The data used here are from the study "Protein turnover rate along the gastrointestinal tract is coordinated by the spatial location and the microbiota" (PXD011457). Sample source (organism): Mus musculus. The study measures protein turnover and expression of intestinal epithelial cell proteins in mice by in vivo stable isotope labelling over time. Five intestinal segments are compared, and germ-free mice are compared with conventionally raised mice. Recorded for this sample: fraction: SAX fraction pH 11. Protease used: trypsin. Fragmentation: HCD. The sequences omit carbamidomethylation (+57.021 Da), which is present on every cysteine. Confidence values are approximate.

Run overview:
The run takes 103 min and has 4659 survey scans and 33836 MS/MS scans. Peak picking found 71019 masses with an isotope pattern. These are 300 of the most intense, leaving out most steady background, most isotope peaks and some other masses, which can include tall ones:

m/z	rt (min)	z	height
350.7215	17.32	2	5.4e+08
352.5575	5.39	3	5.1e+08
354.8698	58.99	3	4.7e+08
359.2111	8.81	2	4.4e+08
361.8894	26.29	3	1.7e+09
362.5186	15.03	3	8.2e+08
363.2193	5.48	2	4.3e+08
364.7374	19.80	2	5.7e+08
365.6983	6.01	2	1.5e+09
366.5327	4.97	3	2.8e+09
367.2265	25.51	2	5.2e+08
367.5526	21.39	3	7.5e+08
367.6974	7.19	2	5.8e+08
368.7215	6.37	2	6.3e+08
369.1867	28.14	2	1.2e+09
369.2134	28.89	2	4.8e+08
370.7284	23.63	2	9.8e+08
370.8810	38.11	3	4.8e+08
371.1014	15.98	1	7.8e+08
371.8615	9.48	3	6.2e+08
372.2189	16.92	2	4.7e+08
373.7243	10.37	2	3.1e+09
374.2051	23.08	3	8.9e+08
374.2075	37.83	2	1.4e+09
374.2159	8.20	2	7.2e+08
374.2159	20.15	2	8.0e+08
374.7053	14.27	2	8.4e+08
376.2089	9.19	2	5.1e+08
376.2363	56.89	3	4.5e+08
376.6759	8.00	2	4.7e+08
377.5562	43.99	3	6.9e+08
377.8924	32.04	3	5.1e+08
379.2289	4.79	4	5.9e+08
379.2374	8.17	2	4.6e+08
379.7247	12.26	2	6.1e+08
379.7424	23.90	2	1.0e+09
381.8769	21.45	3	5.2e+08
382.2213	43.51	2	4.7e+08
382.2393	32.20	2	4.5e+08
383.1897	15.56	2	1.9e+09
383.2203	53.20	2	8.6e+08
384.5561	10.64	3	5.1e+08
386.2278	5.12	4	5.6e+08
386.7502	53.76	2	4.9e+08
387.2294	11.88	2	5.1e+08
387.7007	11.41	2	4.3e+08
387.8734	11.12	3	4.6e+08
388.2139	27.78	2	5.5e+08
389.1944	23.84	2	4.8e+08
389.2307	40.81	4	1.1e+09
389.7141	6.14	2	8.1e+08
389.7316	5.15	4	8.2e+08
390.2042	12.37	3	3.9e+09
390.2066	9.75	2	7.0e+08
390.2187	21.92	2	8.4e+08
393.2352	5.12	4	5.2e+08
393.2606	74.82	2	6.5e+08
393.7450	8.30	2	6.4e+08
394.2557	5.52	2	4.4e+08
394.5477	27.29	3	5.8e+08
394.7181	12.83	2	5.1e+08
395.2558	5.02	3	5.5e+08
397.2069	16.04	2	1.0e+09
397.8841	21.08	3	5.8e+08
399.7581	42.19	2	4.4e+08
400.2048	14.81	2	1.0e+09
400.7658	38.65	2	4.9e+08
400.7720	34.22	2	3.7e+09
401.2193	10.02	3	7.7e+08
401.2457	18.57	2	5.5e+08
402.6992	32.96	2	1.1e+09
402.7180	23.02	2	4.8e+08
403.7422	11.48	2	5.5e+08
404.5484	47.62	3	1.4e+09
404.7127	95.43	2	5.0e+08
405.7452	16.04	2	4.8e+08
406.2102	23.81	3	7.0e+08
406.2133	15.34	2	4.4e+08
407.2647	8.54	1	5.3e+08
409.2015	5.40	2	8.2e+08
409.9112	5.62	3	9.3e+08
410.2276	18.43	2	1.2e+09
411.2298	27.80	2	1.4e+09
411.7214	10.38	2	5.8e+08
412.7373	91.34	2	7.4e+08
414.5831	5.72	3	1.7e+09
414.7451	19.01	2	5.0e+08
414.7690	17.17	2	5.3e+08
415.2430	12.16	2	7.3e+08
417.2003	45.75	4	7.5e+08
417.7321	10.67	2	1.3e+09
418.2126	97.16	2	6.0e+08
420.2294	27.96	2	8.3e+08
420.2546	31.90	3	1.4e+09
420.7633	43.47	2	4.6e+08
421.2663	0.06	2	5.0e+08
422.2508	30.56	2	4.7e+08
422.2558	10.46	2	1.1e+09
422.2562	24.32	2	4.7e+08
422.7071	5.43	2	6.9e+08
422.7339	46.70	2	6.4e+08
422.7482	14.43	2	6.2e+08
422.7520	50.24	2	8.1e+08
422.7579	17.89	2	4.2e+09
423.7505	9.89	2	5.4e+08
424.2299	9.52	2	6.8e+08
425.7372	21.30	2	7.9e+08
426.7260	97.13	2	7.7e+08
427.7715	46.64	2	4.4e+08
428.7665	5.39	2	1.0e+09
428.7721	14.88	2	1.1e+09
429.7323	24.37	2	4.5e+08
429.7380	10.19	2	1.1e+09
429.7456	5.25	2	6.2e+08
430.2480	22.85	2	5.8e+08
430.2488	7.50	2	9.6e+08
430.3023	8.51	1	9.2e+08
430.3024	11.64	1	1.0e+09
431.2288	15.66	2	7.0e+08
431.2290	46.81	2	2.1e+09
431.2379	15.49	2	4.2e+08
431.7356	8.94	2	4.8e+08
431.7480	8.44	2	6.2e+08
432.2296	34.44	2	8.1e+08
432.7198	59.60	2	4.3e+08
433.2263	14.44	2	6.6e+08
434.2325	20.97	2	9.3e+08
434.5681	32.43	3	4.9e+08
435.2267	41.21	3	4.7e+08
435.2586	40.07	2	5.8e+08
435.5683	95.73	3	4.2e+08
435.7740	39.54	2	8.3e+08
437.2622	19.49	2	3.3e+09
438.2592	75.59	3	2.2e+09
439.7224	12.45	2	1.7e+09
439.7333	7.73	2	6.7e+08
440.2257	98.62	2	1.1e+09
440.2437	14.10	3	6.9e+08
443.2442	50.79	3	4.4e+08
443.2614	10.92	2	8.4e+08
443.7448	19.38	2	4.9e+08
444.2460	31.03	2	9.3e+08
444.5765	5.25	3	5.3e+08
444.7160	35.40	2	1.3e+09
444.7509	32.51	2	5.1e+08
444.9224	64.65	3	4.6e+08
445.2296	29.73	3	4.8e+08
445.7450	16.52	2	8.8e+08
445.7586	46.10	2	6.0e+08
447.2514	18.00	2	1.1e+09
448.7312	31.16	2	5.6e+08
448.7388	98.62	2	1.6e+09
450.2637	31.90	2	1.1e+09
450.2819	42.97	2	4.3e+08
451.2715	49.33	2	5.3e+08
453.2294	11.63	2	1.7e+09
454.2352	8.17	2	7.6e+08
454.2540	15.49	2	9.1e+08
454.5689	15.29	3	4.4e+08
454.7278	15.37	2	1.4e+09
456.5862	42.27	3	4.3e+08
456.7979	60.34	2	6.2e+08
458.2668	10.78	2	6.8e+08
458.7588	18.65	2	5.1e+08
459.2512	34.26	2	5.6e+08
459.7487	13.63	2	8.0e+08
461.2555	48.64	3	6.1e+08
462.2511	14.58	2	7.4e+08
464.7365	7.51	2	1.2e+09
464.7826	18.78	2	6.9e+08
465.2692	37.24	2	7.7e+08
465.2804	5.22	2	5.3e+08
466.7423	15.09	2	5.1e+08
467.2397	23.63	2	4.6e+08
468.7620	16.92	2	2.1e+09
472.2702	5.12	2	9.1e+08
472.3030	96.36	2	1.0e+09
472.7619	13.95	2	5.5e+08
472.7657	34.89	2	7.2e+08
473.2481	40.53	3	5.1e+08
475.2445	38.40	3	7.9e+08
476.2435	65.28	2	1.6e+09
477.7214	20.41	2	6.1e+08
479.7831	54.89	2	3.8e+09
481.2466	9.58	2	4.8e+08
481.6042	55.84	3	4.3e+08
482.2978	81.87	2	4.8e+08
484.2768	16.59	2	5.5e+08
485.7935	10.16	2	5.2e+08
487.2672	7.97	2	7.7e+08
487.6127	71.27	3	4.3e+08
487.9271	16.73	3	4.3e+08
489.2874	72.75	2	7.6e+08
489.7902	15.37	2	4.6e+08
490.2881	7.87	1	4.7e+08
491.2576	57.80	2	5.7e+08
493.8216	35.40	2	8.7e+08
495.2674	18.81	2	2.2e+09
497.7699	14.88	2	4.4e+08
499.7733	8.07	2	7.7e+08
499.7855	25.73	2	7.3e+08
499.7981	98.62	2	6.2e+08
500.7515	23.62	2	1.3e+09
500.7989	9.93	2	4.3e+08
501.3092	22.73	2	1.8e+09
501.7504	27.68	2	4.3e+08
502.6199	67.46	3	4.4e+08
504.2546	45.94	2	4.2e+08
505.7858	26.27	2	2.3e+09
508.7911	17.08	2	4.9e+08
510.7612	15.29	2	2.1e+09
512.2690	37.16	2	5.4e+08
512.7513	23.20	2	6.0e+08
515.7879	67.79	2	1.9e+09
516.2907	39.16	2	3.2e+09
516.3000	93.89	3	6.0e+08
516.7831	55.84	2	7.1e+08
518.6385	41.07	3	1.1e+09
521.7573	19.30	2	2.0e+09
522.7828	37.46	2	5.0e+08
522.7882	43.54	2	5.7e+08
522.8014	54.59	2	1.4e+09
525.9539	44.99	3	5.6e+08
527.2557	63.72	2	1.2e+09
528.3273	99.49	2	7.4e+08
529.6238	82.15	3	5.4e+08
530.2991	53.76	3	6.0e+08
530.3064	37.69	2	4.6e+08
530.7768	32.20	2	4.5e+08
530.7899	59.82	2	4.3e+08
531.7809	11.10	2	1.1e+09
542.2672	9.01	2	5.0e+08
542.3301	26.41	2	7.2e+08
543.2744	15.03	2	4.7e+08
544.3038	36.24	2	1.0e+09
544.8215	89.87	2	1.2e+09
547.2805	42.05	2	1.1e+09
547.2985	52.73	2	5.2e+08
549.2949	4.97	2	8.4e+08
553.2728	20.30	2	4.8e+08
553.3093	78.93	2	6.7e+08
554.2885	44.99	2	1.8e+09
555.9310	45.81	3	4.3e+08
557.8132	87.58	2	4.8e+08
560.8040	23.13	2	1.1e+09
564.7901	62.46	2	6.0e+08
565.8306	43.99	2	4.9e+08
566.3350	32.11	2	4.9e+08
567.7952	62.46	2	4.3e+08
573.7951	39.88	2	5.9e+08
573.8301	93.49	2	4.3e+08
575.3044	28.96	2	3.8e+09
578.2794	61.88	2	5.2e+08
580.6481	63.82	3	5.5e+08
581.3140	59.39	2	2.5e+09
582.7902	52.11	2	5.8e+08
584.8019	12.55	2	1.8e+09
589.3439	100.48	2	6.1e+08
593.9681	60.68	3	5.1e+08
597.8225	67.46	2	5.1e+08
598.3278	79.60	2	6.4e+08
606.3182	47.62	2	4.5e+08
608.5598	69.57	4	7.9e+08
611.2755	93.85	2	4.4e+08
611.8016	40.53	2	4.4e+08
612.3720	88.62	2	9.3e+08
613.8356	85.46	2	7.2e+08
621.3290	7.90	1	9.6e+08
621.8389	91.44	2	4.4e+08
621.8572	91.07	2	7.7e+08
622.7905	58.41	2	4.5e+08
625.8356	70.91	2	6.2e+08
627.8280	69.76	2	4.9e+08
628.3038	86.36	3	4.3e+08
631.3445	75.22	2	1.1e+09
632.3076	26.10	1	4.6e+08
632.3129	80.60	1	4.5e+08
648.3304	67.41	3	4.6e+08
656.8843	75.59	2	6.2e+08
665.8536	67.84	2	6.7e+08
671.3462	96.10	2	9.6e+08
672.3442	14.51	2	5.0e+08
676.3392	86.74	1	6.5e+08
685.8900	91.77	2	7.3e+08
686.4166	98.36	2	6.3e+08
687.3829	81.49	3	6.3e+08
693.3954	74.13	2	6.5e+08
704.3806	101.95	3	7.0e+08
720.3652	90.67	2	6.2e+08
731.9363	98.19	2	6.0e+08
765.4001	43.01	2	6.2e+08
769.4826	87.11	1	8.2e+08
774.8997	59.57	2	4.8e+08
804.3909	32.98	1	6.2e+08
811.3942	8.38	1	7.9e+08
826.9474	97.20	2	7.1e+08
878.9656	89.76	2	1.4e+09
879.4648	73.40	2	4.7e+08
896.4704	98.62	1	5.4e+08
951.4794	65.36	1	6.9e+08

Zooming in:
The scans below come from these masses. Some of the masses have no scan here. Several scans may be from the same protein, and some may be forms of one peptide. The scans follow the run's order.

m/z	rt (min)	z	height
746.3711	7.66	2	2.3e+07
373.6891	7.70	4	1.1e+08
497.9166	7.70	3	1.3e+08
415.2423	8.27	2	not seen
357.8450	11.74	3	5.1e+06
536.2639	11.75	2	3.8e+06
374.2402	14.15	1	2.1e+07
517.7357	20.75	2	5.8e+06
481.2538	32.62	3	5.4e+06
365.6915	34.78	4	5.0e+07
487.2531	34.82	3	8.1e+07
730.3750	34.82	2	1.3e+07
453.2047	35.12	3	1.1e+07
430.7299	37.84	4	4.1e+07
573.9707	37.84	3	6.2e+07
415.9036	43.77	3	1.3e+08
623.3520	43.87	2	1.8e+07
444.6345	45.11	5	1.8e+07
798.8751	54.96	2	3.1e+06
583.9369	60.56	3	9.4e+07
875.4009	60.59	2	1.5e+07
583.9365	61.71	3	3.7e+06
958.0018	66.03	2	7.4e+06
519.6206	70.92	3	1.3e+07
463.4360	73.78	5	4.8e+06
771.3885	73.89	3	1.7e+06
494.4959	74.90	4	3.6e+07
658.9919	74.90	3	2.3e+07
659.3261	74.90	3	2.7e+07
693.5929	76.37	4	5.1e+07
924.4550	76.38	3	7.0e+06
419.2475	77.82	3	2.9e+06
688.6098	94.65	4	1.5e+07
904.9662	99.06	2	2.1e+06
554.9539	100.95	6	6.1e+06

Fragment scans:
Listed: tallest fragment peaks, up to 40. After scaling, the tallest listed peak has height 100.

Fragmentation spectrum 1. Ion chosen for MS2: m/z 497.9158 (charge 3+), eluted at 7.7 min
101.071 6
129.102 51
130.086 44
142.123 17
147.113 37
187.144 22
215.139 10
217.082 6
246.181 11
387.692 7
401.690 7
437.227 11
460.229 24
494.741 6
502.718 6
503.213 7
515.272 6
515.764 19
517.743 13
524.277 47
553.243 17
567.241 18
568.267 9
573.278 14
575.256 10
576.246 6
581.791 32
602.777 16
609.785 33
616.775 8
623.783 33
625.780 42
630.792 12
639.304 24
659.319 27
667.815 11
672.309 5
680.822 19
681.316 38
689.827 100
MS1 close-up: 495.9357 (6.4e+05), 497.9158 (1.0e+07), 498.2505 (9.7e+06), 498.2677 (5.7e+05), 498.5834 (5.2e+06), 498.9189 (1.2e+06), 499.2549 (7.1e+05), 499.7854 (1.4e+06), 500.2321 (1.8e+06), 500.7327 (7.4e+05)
Likeliest peptide: ITDDNRRCSQVK
Conf.: very strong, 99%
Fragment matches: immonium Q at 101.071; y1-H2O at 129.102; y1-NH3 at 130.086; y1 at 147.113; a2 at 187.144; b2 at 215.139; int TD at 217.082; y2 at 246.181; y8-H2O(2+) at 515.272; y8-NH3(2+) at 515.764; y8(2+) at 524.277; y9-NH3(2+) at 573.278; y9(2+) at 581.791; b10(2+) at 623.783; y10-NH3(2+) at 630.792; y10(2+) at 639.304; y11-H2O(2+) at 680.822; y11-NH3(2+) at 681.316; y11(2+) at 689.827

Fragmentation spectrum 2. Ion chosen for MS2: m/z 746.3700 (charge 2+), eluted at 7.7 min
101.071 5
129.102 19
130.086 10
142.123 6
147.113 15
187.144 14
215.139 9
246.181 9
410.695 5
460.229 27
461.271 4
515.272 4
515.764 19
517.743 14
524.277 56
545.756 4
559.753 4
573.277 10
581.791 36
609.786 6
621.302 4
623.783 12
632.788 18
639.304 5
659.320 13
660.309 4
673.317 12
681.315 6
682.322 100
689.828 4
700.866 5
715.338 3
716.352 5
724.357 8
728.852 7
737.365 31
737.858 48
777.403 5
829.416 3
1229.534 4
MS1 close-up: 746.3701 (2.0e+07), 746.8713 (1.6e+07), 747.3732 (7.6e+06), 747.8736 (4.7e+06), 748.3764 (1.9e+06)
The same neutral mass as scan 1, in a different charge state and at about the same time. The peaks in common include that scan's b2, b10(2+), y1, y2, y8(2+), y9(2+), y10(2+) and y11(2+).
Likeliest peptide: ITDDNRRCSQVK
Conf.: very strong, 99%
Fragment matches: immonium Q at 101.071; y1-H2O at 129.102; y1-NH3 at 130.086; y1 at 147.113; a2 at 187.144; b2 at 215.139; y2 at 246.181; y4 at 461.271; y8-H2O(2+) at 515.272; y8-NH3(2+) at 515.764; y8(2+) at 524.277; b9(2+) at 559.753; y9-NH3(2+) at 573.277; y9(2+) at 581.791; y5 at 621.302; b10(2+) at 623.783; y10(2+) at 639.304; b11(2+) at 673.317; y11-NH3(2+) at 681.315; y11(2+) at 689.828; b6 at 715.338; prec-H2O(2+) at 737.365; prec-NH3(2+) at 737.858; y6 at 777.403; b10-NH3 at 1229.534

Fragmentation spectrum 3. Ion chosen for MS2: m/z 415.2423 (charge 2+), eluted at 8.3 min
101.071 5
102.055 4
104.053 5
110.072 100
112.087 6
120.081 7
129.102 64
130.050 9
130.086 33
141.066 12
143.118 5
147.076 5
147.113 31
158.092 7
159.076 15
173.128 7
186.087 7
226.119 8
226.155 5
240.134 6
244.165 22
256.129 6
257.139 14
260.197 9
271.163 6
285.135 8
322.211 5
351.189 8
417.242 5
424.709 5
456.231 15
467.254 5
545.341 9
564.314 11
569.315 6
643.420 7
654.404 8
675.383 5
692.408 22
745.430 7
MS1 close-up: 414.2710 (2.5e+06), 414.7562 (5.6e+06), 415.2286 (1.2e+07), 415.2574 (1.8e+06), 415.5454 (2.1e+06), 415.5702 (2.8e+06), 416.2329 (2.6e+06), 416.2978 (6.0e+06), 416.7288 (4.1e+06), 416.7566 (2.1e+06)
Likeliest peptide: DAPSALKK
Conf.: weak, 50%
Fragment matches: y1-H2O at 129.102; y1-NH3 at 130.086; y1 at 147.113; a2 at 159.076; a3 at 256.129; y6(2+) at 322.211; y6 at 643.420

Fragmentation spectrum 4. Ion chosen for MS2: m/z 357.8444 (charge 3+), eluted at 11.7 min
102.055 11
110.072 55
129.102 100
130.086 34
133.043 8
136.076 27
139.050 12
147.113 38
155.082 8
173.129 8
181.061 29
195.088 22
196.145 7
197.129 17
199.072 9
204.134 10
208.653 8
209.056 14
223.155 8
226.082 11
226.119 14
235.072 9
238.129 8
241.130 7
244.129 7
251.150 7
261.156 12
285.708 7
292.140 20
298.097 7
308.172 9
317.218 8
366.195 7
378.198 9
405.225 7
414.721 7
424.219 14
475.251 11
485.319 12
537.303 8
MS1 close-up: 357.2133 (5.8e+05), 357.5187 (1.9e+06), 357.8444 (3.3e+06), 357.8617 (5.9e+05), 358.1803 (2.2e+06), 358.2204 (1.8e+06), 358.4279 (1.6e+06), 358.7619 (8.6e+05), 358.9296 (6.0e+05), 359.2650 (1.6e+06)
Likeliest peptide: ENPGHIYNK
Conf.: very strong, 99%
Fragment matches: a1 at 102.055; immonium H at 110.072; y1-H2O at 129.102; y1-NH3 at 130.086; immonium Y at 136.076; y1 at 147.113; b2-H2O at 226.082; y2-NH3 at 244.129; y2 at 261.156; int PGH at 292.140; int GHI at 308.172; y6(2+) at 366.195; int PGHI at 405.225; y7(2+) at 414.721; y3 at 424.219; y4 at 537.303

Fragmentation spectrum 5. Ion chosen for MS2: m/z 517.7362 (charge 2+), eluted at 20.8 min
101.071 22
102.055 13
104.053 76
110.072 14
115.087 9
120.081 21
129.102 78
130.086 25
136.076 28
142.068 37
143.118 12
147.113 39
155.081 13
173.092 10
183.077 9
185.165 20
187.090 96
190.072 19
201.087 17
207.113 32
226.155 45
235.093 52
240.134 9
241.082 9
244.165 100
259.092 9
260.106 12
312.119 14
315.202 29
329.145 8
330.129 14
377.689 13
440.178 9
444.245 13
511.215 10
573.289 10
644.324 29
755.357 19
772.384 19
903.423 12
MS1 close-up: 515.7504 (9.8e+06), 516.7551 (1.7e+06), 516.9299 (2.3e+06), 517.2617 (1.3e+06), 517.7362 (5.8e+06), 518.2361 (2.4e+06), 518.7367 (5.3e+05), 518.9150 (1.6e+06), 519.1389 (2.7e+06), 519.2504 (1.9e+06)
Likeliest peptide: MMQAEEAPK
Conf.: very strong, 99%
Fragment matches: immonium Q at 101.071; immonium E at 102.055; immonium M at 104.053; y1-H2O at 129.102; y1-NH3 at 130.086; y1 at 147.113; int AE-CO at 173.092; int AE-H2O at 183.077; int AE at 201.087; y2-H2O at 226.155; a2 at 235.093; int EE-H2O at 241.082; y2 at 244.165; int EE at 259.092; int MQ at 260.106; int AEE-H2O at 312.119; y3 at 315.202; int QAE at 329.145; int AEE at 330.129; y7-H2O(2+) at 377.689; y4 at 444.245; y5 at 573.289; y6 at 644.324; y7-NH3 at 755.357; y7 at 772.384; y8 at 903.423

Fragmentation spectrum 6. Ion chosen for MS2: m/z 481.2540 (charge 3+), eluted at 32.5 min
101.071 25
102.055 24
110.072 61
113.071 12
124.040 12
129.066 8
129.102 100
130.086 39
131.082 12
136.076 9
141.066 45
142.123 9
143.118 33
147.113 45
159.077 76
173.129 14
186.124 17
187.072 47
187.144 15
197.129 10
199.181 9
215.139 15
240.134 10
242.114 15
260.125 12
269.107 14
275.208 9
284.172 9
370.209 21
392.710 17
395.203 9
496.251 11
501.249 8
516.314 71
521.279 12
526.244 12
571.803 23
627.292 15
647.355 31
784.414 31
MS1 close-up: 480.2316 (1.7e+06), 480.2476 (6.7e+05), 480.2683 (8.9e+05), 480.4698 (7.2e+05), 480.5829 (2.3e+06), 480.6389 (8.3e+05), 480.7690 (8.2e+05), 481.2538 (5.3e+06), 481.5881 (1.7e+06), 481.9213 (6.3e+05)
Likeliest peptide: GEITGTVHMPSGKK
Conf.: very strong, 99%
Fragment matches: immonium E at 102.055; immonium H at 110.072; y1-H2O at 129.102; y1-NH3 at 130.086; y1 at 147.113; a2 at 159.077; int GK at 186.124; b2 at 187.072; int IT-CO at 187.144; int IT-H2O at 197.129; int IT at 215.139; int PSG at 242.114; int TGT at 260.125; int HM at 269.107; y2 at 275.208; int PSGK at 370.209; y7(2+) at 392.710; int GTVH at 395.203; y5 at 516.314; y10(2+) at 521.279; y11(2+) at 571.803; y6 at 647.355; y7 at 784.414

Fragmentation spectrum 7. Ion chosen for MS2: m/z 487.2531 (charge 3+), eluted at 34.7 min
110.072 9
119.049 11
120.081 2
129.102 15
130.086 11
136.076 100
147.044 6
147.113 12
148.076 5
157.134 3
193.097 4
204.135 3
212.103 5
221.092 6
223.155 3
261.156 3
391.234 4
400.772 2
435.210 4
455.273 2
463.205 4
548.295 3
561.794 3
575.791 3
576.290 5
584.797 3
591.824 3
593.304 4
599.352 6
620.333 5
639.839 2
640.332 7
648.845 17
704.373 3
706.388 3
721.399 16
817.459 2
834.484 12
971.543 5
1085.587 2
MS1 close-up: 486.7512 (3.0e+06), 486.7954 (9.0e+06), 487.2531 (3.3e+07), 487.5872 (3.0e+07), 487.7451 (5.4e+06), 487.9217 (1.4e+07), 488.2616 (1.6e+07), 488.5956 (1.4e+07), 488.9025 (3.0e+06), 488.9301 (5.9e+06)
Likeliest peptide: YGGPNHISRSPFK
Conf.: very strong, 99%
Fragment matches: immonium H at 110.072; immonium F at 120.081; y1-H2O at 129.102; y1-NH3 at 130.086; immonium Y at 136.076; y1 at 147.113; a2 at 193.097; int PN at 212.103; b2 at 221.092; y3 at 391.234; y10(2+) at 591.824; y11(2+) at 620.333; y12-H2O(2+) at 639.839; y12-NH3(2+) at 640.332; y12(2+) at 648.845; y6-NH3 at 704.373; y6 at 721.399; y7-NH3 at 817.459; y7 at 834.484; y8 at 971.543; y9 at 1085.587

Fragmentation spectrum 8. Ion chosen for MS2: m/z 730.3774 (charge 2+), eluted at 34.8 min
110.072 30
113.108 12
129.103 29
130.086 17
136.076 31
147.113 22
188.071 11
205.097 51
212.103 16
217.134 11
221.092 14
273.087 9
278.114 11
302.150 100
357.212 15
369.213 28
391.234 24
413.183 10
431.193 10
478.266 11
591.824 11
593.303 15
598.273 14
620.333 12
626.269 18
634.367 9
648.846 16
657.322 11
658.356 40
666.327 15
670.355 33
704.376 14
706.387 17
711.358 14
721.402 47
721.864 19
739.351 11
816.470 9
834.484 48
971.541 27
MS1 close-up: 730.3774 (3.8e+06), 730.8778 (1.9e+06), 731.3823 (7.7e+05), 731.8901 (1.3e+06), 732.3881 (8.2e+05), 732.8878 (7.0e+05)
Same neutral mass as scan 7, in a different charge state and at about the same time. Shared peaks include that scan's y1, y3, y6, y7, y8, y10(2+), y11(2+) and y12(2+).
Likeliest peptide: YGGPNHISRSPFK
Conf.: very strong, 99%
Fragment matches: immonium H at 110.072; y1-H2O at 129.103; y1-NH3 at 130.086; immonium Y at 136.076; y1 at 147.113; int PN at 212.103; b2 at 221.092; b3 at 278.114; y3 at 391.234; y4 at 478.266; y10(2+) at 591.824; a6 at 598.273; y11(2+) at 620.333; b6 at 626.269; y5 at 634.367; y12(2+) at 648.846; b12(2+) at 657.322; y6-NH3 at 704.376; a7 at 711.358; y6 at 721.402; prec-NH3(2+) at 721.864; b7 at 739.351; y7-H2O at 816.470; y7 at 834.484; y8 at 971.541

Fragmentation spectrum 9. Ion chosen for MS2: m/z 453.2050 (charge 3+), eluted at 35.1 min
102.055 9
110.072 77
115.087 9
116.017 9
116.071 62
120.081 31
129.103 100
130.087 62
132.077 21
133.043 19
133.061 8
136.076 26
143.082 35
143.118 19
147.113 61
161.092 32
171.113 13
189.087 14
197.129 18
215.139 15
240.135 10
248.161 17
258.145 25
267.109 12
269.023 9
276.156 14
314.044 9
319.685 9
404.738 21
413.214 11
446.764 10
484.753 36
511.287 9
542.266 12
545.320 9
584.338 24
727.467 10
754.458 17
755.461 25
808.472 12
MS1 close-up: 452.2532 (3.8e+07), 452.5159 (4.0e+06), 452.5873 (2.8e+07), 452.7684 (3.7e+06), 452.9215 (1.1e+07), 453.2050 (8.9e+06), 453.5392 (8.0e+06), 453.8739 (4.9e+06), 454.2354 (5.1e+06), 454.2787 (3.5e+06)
Likeliest peptide: NCDCGLRSFTK
Conf.: very strong, 99%
Fragment matches: y2-NH3(2+) at 116.071; immonium F at 120.081; y1-H2O at 129.103; y1-NH3 at 130.087; immonium C(cam) at 133.043; y1 at 147.113; y2 at 248.161; y5(2+) at 319.685; y7(2+) at 404.738; y8(2+) at 484.753; y9(2+) at 542.266; y7 at 808.472

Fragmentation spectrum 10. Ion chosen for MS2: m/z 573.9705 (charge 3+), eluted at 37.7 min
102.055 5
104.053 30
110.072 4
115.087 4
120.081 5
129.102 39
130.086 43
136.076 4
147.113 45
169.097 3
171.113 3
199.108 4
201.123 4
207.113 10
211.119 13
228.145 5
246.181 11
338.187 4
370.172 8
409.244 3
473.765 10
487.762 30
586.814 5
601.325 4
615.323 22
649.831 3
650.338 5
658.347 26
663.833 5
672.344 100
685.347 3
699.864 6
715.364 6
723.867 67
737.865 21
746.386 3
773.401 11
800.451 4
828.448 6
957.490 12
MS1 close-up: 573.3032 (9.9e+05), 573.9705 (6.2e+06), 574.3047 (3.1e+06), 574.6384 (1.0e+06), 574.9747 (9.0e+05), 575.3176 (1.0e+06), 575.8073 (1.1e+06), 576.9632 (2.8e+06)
Likeliest peptide: ARAYGRGIEPTGNMVK
Conf.: very strong, 99%
Fragment matches: immonium E at 102.055; immonium M at 104.053; y1-H2O at 129.102; y1-NH3 at 130.086; immonium Y at 136.076; y1 at 147.113; int GI at 171.113; int PT at 199.108; b2-NH3 at 211.119; b2 at 228.145; y2 at 246.181; b6(2+) at 338.187; int PTGN at 370.172; b9(2+) at 487.762; b11(2+) at 586.814; y11(2+) at 601.325; b12(2+) at 615.323; b6-NH3 at 658.347; b13-NH3(2+) at 663.833; b13(2+) at 672.344; b7-NH3 at 715.364; b14(2+) at 737.865; y7 at 746.386; b8-NH3 at 828.448; b9-NH3 at 957.490

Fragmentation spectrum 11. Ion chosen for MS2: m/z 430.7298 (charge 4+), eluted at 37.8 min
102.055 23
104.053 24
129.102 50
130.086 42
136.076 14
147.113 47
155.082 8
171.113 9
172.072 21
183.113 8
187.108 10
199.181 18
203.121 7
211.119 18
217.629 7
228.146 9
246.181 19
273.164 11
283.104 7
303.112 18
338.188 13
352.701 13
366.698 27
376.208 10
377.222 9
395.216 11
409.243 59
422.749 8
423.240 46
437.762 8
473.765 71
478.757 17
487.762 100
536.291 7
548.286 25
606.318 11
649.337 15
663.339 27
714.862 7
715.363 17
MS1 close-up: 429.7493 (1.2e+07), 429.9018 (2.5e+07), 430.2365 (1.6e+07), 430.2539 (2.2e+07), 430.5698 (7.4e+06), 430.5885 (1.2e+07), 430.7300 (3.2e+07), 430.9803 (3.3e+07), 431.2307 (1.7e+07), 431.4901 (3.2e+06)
Same neutral mass as scan 10, in a different charge state and at about the same time. Shared peaks include scan 10's b2, b6(2+), b9(2+), y1 and y2.
Likeliest peptide: ARAYGRGIEPTGNMVK
Conf.: very strong, 99%
Fragment matches: immonium E at 102.055; immonium M at 104.053; y1-H2O at 129.102; y1-NH3 at 130.086; immonium Y at 136.076; y1 at 147.113; int GI at 171.113; int GN at 172.072; b2-NH3 at 211.119; b2 at 228.146; y2 at 246.181; int GNM at 303.112; b6(2+) at 338.188; b7(2+) at 366.698; y3 at 377.222; b8(2+) at 423.240; b9-H2O(2+) at 478.757; b9(2+) at 487.762; b10(2+) at 536.291; y5 at 548.286; b12-H2O(2+) at 606.318; y6 at 649.337; b13-H2O(2+) at 663.339; b7-NH3 at 715.363

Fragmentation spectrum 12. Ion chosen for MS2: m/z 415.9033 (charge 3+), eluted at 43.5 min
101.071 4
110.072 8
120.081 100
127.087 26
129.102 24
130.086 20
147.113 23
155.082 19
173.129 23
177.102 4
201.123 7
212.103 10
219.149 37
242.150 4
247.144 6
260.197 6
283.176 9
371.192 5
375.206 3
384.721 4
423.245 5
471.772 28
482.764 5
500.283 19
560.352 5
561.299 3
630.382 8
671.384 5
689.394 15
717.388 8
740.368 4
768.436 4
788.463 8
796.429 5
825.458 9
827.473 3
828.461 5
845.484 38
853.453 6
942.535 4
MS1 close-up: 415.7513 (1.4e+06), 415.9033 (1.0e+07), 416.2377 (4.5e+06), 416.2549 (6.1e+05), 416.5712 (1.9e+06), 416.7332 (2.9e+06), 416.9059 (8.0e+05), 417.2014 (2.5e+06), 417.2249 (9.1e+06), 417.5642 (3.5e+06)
Likeliest peptide: VFGPGVERSGLK
Conf.: very strong, 99%
Fragment matches: immonium F at 120.081; int GP-CO at 127.087; y1-H2O at 129.102; y1-NH3 at 130.086; y1 at 147.113; int GP at 155.082; int GPG at 212.103; a2 at 219.149; b2 at 247.144; y2 at 260.197; y8(2+) at 423.245; y9(2+) at 471.772; y10(2+) at 500.283; y5 at 560.352; y6-H2O at 671.384; y6 at 689.394; y7 at 788.463; y8-H2O at 827.473; y8-NH3 at 828.461; y8 at 845.484; y9 at 942.535

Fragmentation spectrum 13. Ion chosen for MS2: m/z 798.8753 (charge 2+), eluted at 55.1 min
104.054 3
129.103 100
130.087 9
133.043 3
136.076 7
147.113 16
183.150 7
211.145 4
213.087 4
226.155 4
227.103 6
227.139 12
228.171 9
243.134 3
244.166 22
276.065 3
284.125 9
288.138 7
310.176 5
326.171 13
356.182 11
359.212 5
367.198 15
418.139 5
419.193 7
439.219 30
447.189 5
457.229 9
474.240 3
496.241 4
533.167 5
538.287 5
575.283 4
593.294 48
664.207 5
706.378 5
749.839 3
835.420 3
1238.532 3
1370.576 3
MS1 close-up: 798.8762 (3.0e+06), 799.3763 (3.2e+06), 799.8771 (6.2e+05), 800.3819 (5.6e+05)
Likeliest peptide: VKMDCQEIPEGYK
Conf.: very strong, 99%
Fragment matches: immonium M at 104.054; y1-H2O at 129.103; y1-NH3 at 130.087; immonium C(cam) at 133.043; immonium Y at 136.076; y1 at 147.113; b2-NH3 at 211.145; b2 at 228.171; int PEG at 284.125; y2 at 310.176; b3 at 359.212; y3 at 367.198; int CQE at 418.139; int PEGY at 447.189; b4 at 474.240; y4 at 496.241; int DCQE at 533.167; y5-H2O at 575.283; y5 at 593.294; y6 at 706.378; y7 at 835.420; y10 at 1238.532

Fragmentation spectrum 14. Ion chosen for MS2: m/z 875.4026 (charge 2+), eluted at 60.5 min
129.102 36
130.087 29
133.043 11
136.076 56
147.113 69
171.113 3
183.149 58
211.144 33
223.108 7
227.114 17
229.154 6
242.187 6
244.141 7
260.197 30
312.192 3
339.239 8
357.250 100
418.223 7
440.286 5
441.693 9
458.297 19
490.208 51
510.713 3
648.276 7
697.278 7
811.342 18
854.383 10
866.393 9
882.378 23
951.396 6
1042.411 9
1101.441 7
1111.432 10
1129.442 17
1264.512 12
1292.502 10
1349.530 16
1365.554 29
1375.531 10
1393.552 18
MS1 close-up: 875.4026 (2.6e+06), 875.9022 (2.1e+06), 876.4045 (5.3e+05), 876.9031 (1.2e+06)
Likeliest peptide: SRMDGTYACSYTPLK
Conf.: very strong, 99%
Fragment matches: y1-H2O at 129.102; y1-NH3 at 130.087; immonium C(cam) at 133.043; immonium Y at 136.076; y1 at 147.113; int PL-CO at 183.149; int PL at 211.144; b2-NH3 at 227.114; y2-H2O at 242.187; b2 at 244.141; y2 at 260.197; int TPL at 312.192; y3-H2O at 339.239; y3 at 357.250; y4-H2O at 440.286; b8(2+) at 441.693; y4 at 458.297; b4 at 490.208; b6 at 648.276; b12(2+) at 697.278; b7 at 811.342; a8 at 854.383; prec-H2O(2+) at 866.393; b8 at 882.378; b9 at 1042.411; a10 at 1101.441; b10-H2O at 1111.432; b10 at 1129.442; a11 at 1264.512; b11 at 1292.502; a12 at 1365.554; b12-H2O at 1375.531; b12 at 1393.552

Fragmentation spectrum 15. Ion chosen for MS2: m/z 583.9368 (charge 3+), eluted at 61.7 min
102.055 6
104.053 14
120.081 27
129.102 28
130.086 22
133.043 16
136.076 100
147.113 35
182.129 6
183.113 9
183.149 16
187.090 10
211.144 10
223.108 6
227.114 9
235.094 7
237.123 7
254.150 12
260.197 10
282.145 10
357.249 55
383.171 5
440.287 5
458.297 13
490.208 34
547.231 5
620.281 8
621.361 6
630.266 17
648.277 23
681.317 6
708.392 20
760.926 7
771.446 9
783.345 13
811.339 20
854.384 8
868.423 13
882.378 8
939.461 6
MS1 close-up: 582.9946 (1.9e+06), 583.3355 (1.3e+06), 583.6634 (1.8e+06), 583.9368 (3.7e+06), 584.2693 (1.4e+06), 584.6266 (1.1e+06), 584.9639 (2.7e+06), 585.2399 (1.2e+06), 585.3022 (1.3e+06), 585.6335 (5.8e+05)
Same neutral mass as scan 14, at another charge. The peaks in common include scan 14's b4, b6, b7, b8, y1, y2, y3 and y4.
Likeliest peptide: SRMDGTYACSYTPLK
Conf.: very strong, 99%
Fragment matches: immonium M at 104.053; y1-H2O at 129.102; y1-NH3 at 130.086; immonium C(cam) at 133.043; immonium Y at 136.076; y1 at 147.113; int PL-CO at 183.149; int PL at 211.144; b2-NH3 at 227.114; y2 at 260.197; y3 at 357.249; y4-H2O at 440.287; y4 at 458.297; b4 at 490.208; b5 at 547.231; a6 at 620.281; y5 at 621.361; b6-H2O at 630.266; b6 at 648.277; y6 at 708.392; a7 at 783.345; b7 at 811.339; a8 at 854.384; y7 at 868.423; b8 at 882.378; y8 at 939.461

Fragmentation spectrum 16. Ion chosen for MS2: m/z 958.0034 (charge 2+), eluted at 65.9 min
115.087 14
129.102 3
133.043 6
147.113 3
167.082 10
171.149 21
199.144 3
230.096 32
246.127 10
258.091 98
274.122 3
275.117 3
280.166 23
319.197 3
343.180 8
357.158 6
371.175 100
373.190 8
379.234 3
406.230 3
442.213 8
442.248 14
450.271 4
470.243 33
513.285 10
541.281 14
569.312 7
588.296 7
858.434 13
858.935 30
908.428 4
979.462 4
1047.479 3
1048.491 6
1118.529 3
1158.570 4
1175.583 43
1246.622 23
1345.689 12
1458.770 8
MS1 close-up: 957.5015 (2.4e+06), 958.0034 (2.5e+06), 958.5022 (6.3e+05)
Likeliest peptide: VVPCLVAPVAGRECSTAK selected as M+1
Conf.: very strong, 99%
Fragment matches: y1-H2O at 129.102; immonium C(cam) at 133.043; y1 at 147.113; a2 at 171.149; b2 at 199.144; y3 at 319.197; int VPC at 357.158; int PCL at 371.175; int CLV at 373.190; y4 at 406.230; int VPCL at 470.243; int PCLVA at 541.281; b5 at 569.312; y11(2+) at 588.296; y16(2+) at 858.434; y16(2+) 13C at 858.935; y8 at 908.428; y9 at 979.462; y11 at 1175.583; y12 at 1246.622; y13 at 1345.689; y14 at 1458.770

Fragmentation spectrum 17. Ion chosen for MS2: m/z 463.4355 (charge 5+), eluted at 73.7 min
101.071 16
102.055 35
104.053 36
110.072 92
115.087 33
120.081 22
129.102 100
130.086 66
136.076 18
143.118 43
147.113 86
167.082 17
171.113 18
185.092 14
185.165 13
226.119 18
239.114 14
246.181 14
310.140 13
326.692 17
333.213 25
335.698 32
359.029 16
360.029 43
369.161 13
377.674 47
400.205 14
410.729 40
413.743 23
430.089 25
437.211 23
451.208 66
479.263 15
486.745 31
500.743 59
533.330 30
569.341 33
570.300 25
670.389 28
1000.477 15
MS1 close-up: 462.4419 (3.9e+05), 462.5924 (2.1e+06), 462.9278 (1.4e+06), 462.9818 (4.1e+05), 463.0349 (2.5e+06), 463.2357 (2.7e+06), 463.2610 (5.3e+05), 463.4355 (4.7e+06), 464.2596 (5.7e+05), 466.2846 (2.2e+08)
Likeliest peptide: NSHCVRFVPQEMGVHTVSVK selected as M+2
Conf.: very strong, 99%
Fragment matches: immonium Q at 101.071; immonium E at 102.055; immonium M at 104.053; immonium H at 110.072; immonium F at 120.081; y1-H2O at 129.102; y1-NH3 at 130.086; y1 at 147.113; int PQ at 226.119; int HT at 239.114; y2 at 246.181; y6-H2O(2+) at 326.692; y3 at 333.213; y6(2+) at 335.698; b6-NH3(2+) at 369.161; b6(2+) at 377.674; y8(2+) at 413.743; b7(2+) at 451.208; y9(2+) at 479.263; b8(2+) at 500.743; y5 at 533.330; y6 at 670.389; b8 at 1000.477

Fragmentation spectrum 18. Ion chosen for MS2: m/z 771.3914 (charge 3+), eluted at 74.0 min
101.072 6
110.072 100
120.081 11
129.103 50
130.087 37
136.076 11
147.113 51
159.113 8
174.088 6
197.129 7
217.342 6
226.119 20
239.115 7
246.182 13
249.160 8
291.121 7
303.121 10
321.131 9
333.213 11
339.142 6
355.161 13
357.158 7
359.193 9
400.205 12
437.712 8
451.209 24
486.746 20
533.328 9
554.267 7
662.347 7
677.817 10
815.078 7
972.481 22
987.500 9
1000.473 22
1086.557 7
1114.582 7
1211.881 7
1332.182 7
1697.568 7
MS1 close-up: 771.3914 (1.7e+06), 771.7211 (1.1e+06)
Likeliest peptide: NSHCVRFVPQEMGVHTVSVK selected as M+1
Conf.: strong, 90%
Fragment matches: immonium Q at 101.072; immonium H at 110.072; immonium F at 120.081; y1-H2O at 129.103; y1-NH3 at 130.087; y1 at 147.113; a2 at 174.088; int VP at 197.129; int PQ at 226.119; int HT at 239.115; y2 at 246.182; b3-H2O at 321.131; y3 at 333.213; b3 at 339.142; int PQE at 355.161; b7(2+) at 451.209; y5 at 533.328; b11(2+) at 677.817; a8 at 972.481; b8 at 1000.473; y10 at 1086.557

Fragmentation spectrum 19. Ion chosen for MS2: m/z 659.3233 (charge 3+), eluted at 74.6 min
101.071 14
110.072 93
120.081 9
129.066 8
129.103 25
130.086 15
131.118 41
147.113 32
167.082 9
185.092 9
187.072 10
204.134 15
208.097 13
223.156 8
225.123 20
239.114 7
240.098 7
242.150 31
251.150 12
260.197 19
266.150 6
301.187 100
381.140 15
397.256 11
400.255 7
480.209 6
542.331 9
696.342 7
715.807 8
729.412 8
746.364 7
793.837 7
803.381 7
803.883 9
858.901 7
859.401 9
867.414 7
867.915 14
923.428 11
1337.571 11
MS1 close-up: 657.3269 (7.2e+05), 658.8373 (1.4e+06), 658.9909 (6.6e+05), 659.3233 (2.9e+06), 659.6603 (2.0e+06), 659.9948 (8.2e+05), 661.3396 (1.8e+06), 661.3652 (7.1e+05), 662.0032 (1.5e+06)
Likeliest peptide: IQQNTFTRWCNEHLK selected as M+1
Conf.: moderate, 75%
Other possibilities: IQQN[+0.9840]TFTRWCNEHLK (very weak, 10%)
A deamidated peptide is hard to tell from a heavier isotope of the unmodified one.
Fragment matches (first sequence): immonium Q at 101.071; immonium H at 110.072; immonium F at 120.081; y1-H2O at 129.103; y1-NH3 at 130.086; y1 at 147.113; b2-NH3 at 225.123; b2 at 242.150; y2 at 260.197; y3 at 397.256; y11(2+) at 746.364; y12(2+) at 803.381; y12(2+) 13C at 803.883; y13-NH3(2+) at 858.901; y13-NH3(2+) 13C at 859.401; y13(2+) at 867.414; y13(2+) 13C at 867.915

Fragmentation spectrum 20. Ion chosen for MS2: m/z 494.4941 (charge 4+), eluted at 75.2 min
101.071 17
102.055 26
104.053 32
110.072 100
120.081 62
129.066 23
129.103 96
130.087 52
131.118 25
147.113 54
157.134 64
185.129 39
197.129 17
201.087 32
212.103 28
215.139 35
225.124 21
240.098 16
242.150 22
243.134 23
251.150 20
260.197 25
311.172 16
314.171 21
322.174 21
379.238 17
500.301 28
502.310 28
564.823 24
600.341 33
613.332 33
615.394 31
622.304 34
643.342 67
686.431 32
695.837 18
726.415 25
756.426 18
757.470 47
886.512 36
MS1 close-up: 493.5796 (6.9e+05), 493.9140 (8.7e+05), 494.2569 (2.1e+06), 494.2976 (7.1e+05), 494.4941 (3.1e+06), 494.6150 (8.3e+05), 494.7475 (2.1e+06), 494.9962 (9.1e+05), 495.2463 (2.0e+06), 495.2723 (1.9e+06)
Likeliest peptide: IQQNTFTRWCNEHLK
Conf.: strong, 90%
Fragment matches: immonium Q at 101.071; immonium E at 102.055; immonium H at 110.072; immonium F at 120.081; y1-H2O at 129.103; y1-NH3 at 130.087; y1 at 147.113; b2-NH3 at 225.124; b2 at 242.150; y2 at 260.197; y9(2+) at 622.304; y10(2+) at 695.837

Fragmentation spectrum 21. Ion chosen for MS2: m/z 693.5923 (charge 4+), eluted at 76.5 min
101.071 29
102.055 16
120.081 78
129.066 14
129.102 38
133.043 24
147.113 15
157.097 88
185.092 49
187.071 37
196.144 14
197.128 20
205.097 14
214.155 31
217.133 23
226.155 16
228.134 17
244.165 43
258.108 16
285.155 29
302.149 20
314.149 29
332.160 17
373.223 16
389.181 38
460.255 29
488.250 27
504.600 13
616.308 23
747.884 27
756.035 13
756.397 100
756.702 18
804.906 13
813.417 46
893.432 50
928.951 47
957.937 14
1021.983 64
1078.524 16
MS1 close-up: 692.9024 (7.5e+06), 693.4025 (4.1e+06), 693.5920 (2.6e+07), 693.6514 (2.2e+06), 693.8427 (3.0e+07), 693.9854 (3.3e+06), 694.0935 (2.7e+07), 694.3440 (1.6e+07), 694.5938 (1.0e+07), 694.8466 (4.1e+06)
Likeliest peptide: SPFGVQIGEACNPNACRASGRGLQPK
Conf.: strong, 90%
Fragment matches: immonium Q at 101.071; immonium E at 102.055; immonium F at 120.081; y1-H2O at 129.102; immonium C(cam) at 133.043; y1 at 147.113; a2 at 157.097; b2 at 185.092; int GE at 187.071; int FG at 205.097; y2-H2O at 226.155; int VQ at 228.134; y2 at 244.165; int GEA at 258.108; int GVQ at 285.155; int PFG at 302.149; b3-H2O at 314.149; b3 at 332.160; b4 at 389.181; a5 at 460.255; b5 at 488.250; y14(3+) at 504.600; b6 at 616.308; y14-NH3(2+) at 747.884; y14(2+) at 756.397; y15-NH3(2+) at 804.906; y15(2+) at 813.417; y16(2+) at 893.432; y17(2+) at 928.951; y19(2+) at 1021.983; y20(2+) at 1078.524

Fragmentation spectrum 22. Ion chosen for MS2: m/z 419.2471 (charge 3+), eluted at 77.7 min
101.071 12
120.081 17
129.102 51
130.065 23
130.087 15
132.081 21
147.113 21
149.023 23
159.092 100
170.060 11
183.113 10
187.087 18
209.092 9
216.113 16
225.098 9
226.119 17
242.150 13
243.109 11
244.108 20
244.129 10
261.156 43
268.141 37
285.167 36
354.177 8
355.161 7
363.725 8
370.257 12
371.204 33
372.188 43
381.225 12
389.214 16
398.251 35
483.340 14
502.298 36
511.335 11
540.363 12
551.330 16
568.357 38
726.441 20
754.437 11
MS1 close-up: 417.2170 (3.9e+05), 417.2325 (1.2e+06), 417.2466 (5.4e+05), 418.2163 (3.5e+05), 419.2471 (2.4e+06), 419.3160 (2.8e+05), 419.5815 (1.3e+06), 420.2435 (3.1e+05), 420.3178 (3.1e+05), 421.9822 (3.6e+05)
Likeliest peptide: QRLLGWIQNK
Conf.: very strong, 99%
Fragment matches: a1 at 101.071; y1-H2O at 129.102; y1-NH3 at 130.087; y1 at 147.113; immonium W at 159.092; int GW-CO at 216.113; int IQ at 242.150; int QN at 243.109; int GW at 244.108; y2-NH3 at 244.129; y2 at 261.156; b2-NH3 at 268.141; b2 at 285.167; a3 at 370.257; y3-H2O at 371.204; y3-NH3 at 372.188; b3-NH3 at 381.225; y3 at 389.214; b3 at 398.251; a4 at 483.340; y4 at 502.298; b4 at 511.335; a5 at 540.363; b5-NH3 at 551.330; b5 at 568.357; a6 at 726.441; b6 at 754.437

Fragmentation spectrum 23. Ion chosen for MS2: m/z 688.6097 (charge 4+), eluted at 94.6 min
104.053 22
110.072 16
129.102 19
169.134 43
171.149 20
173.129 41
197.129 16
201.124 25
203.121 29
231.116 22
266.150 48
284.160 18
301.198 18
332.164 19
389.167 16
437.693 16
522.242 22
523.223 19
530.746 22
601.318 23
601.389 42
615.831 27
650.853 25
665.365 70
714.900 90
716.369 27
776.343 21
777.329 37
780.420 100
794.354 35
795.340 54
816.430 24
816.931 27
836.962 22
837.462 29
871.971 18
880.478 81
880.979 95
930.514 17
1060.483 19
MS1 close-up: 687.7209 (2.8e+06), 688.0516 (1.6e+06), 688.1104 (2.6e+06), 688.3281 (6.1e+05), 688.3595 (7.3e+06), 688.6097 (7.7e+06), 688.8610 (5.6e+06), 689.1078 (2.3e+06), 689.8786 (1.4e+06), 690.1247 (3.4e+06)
Likeliest peptide: NGNHVANSPVSIMVVQSEIGDARRAK selected as M+2
Conf.: moderate, 80%
Other possibilities: N[+0.9840]GNHVANSPVSIMVVQSEIGDARRAK selected as M+1 (very weak, 5%)
A deamidated peptide is hard to tell from a heavier isotope of the unmodified one.
Fragment matches (first sequence): immonium M at 104.053; immonium H at 110.072; y1-H2O at 129.102; int PV-CO at 169.134; int PV at 197.129; y2-NH3 at 201.124; int MV-CO at 203.121; int MV at 231.116; int SPV-H2O at 266.150; int SPV at 284.160; y5(2+) at 301.198; int SIM at 332.164; b8-NH3(2+) at 389.167; b9-NH3(2+) at 437.693; b5 at 522.242; b11-NH3(2+) at 530.746; y5 at 601.389; y11(2+) at 615.831; y12(2+) at 665.365; y13(2+) at 714.900; b8-H2O at 776.343; b8-NH3 at 777.329; y14(2+) at 780.420; b8 at 794.354; y15(2+) at 836.962; y15(2+) 13C at 837.462; y16-NH3(2+) at 871.971; y16(2+) at 880.478; y16(2+) 13C at 880.979; b11-NH3 at 1060.483

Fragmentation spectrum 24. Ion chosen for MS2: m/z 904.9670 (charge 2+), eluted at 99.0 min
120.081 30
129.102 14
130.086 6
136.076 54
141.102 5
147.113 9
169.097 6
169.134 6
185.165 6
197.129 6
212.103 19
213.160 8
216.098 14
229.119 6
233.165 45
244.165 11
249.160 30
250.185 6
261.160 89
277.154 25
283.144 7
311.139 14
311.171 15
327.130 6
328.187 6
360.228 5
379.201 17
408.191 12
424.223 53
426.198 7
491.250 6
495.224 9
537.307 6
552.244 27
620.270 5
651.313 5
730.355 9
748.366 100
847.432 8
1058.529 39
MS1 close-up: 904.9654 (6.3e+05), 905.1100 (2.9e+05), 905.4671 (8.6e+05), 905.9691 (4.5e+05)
Likeliest peptide: LFYLVDPNVPVGSCTK
Conf.: very strong, 99%
Fragment matches: immonium F at 120.081; y1-H2O at 129.102; y1-NH3 at 130.086; immonium Y at 136.076; y1 at 147.113; int VP-CO at 169.134; int LV-CO at 185.165; int VP at 197.129; int PN at 212.103; int LV at 213.160; a2 at 233.165; int YL-CO at 249.160; b2 at 261.160; int YL at 277.154; int FY-CO at 283.144; int FY at 311.139; int PNV at 311.171; int DPN at 327.130; int LVD at 328.187; y3 at 408.191; b3 at 424.223; int VDPN at 426.198; int YLVD at 491.250; y4 at 495.224; b4 at 537.307; y5 at 552.244; y6 at 651.313; y7-H2O at 730.355; y7 at 748.366; y8 at 847.432; y10 at 1058.529

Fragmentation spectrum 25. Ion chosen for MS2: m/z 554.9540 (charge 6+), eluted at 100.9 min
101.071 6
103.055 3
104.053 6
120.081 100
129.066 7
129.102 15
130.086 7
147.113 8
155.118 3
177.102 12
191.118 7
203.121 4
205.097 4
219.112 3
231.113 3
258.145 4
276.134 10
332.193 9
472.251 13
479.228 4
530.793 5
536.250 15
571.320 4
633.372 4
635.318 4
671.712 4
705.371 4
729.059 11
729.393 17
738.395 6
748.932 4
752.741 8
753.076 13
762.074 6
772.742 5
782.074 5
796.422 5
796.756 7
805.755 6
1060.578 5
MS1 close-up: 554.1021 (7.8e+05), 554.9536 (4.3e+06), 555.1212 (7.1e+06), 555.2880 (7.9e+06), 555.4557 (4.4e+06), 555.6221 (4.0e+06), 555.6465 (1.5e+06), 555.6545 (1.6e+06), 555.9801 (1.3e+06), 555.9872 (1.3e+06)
Likeliest peptide: AGFAGDDAPRAVFPSIVGRPRHQGVMVGM[+15.9949]GQK
Conf.: weak, 60%
Fragment matches: a2 at 101.071; immonium M at 104.053; immonium F at 120.081; b2 at 129.066; y1-H2O at 129.102; y1-NH3 at 130.086; y1 at 147.113; int GF-CO at 177.102; int FA-CO at 191.118; int GF at 205.097; int FA at 219.112; y2-NH3 at 258.145; b3 at 276.134; y3 at 332.193; y5-CH4SO at 472.251; y4 at 479.228; y5 at 536.250; y6-CH4SO at 571.320; y6 at 635.318

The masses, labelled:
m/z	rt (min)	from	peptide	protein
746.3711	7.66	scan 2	ITDDNRRCSQVK	Flnb
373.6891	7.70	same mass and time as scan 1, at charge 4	ITDDNRRCSQVK	Flnb
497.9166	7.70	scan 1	ITDDNRRCSQVK	Flnb
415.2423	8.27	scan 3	DAPSALKK (only a guess)	Fastkd2, if the peptide is right
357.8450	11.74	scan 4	ENPGHIYNK	Tmem9b
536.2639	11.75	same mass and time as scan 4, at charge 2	ENPGHIYNK	Tmem9b
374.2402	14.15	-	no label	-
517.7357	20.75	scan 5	MMQAEEAPK	Atp2c1
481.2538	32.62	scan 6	GEITGTVHMPSGKK	Flnb
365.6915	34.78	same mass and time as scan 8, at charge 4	YGGPNHISRSPFK	Flnb
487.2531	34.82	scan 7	YGGPNHISRSPFK	Flnb
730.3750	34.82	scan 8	YGGPNHISRSPFK	Flnb
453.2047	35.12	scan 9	NCDCGLRSFTK	St14
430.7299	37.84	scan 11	ARAYGRGIEPTGNMVK	Flnb
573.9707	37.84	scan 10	ARAYGRGIEPTGNMVK	Flnb
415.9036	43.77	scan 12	VFGPGVERSGLK	Flnb
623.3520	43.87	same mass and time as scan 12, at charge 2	VFGPGVERSGLK	Flnb
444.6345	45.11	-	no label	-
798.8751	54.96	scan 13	VKMDCQEIPEGYK	Flnb
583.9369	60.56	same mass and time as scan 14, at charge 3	SRMDGTYACSYTPLK	Flnb
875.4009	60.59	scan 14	SRMDGTYACSYTPLK	Flnb
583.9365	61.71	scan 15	SRMDGTYACSYTPLK	Flnb
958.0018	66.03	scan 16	VVPCLVAPVAGRECSTAK selected as M+1	Flnb
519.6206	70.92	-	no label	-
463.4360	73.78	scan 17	NSHCVRFVPQEMGVHTVSVK selected as M+2	Flnb
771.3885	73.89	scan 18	NSHCVRFVPQEMGVHTVSVK selected as M+1	Flnb
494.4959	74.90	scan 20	IQQNTFTRWCNEHLK	Flnb (or a close relative)
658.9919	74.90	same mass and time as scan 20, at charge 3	IQQNTFTRWCNEHLK	Flnb (or a close relative)
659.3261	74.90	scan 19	IQQNTFTRWCNEHLK selected as M+1 (uncertain)	Flnb (or a close relative)
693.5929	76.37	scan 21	SPFGVQIGEACNPNACRASGRGLQPK	Flnb
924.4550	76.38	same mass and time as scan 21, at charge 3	SPFGVQIGEACNPNACRASGRGLQPK	Flnb
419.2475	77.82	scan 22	QRLLGWIQNK	Flnb (or a close relative)
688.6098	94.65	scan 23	NGNHVANSPVSIMVVQSEIGDARRAK selected as M+2 (uncertain)	Flnb
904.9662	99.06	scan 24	LFYLVDPNVPVGSCTK	St14
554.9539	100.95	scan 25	AGFAGDDAPRAVFPSIVGRPRHQGVMVGM[+15.9949]GQK (uncertain)	Actb (or a close relative), if the peptide is right

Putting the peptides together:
- Scans 1, 2, 6, 7, 8, 10, 11, 12, 13, 14, 15, 16, 17, 18, 19, 20, 21, 22 and 23: 13 peptides of Filamin-B (Flnb, Q80X90). These scans cover residues 17-31, 143-152, 257-272, 440-465, 698-712, 747-758, 988-1005, 1758-1771, 1908-1919, 1981-2006, 2151-2170, 2427-2439 and 2456-2468 of its 2602 residues. 2 of the peptides could also come from a close relative.
- Scans 9 and 24: 2 peptides of Suppressor of tumorigenicity 14 protein homolog (St14, P56677). These scans cover residues 384-399 and 601-611 of its 855 residues.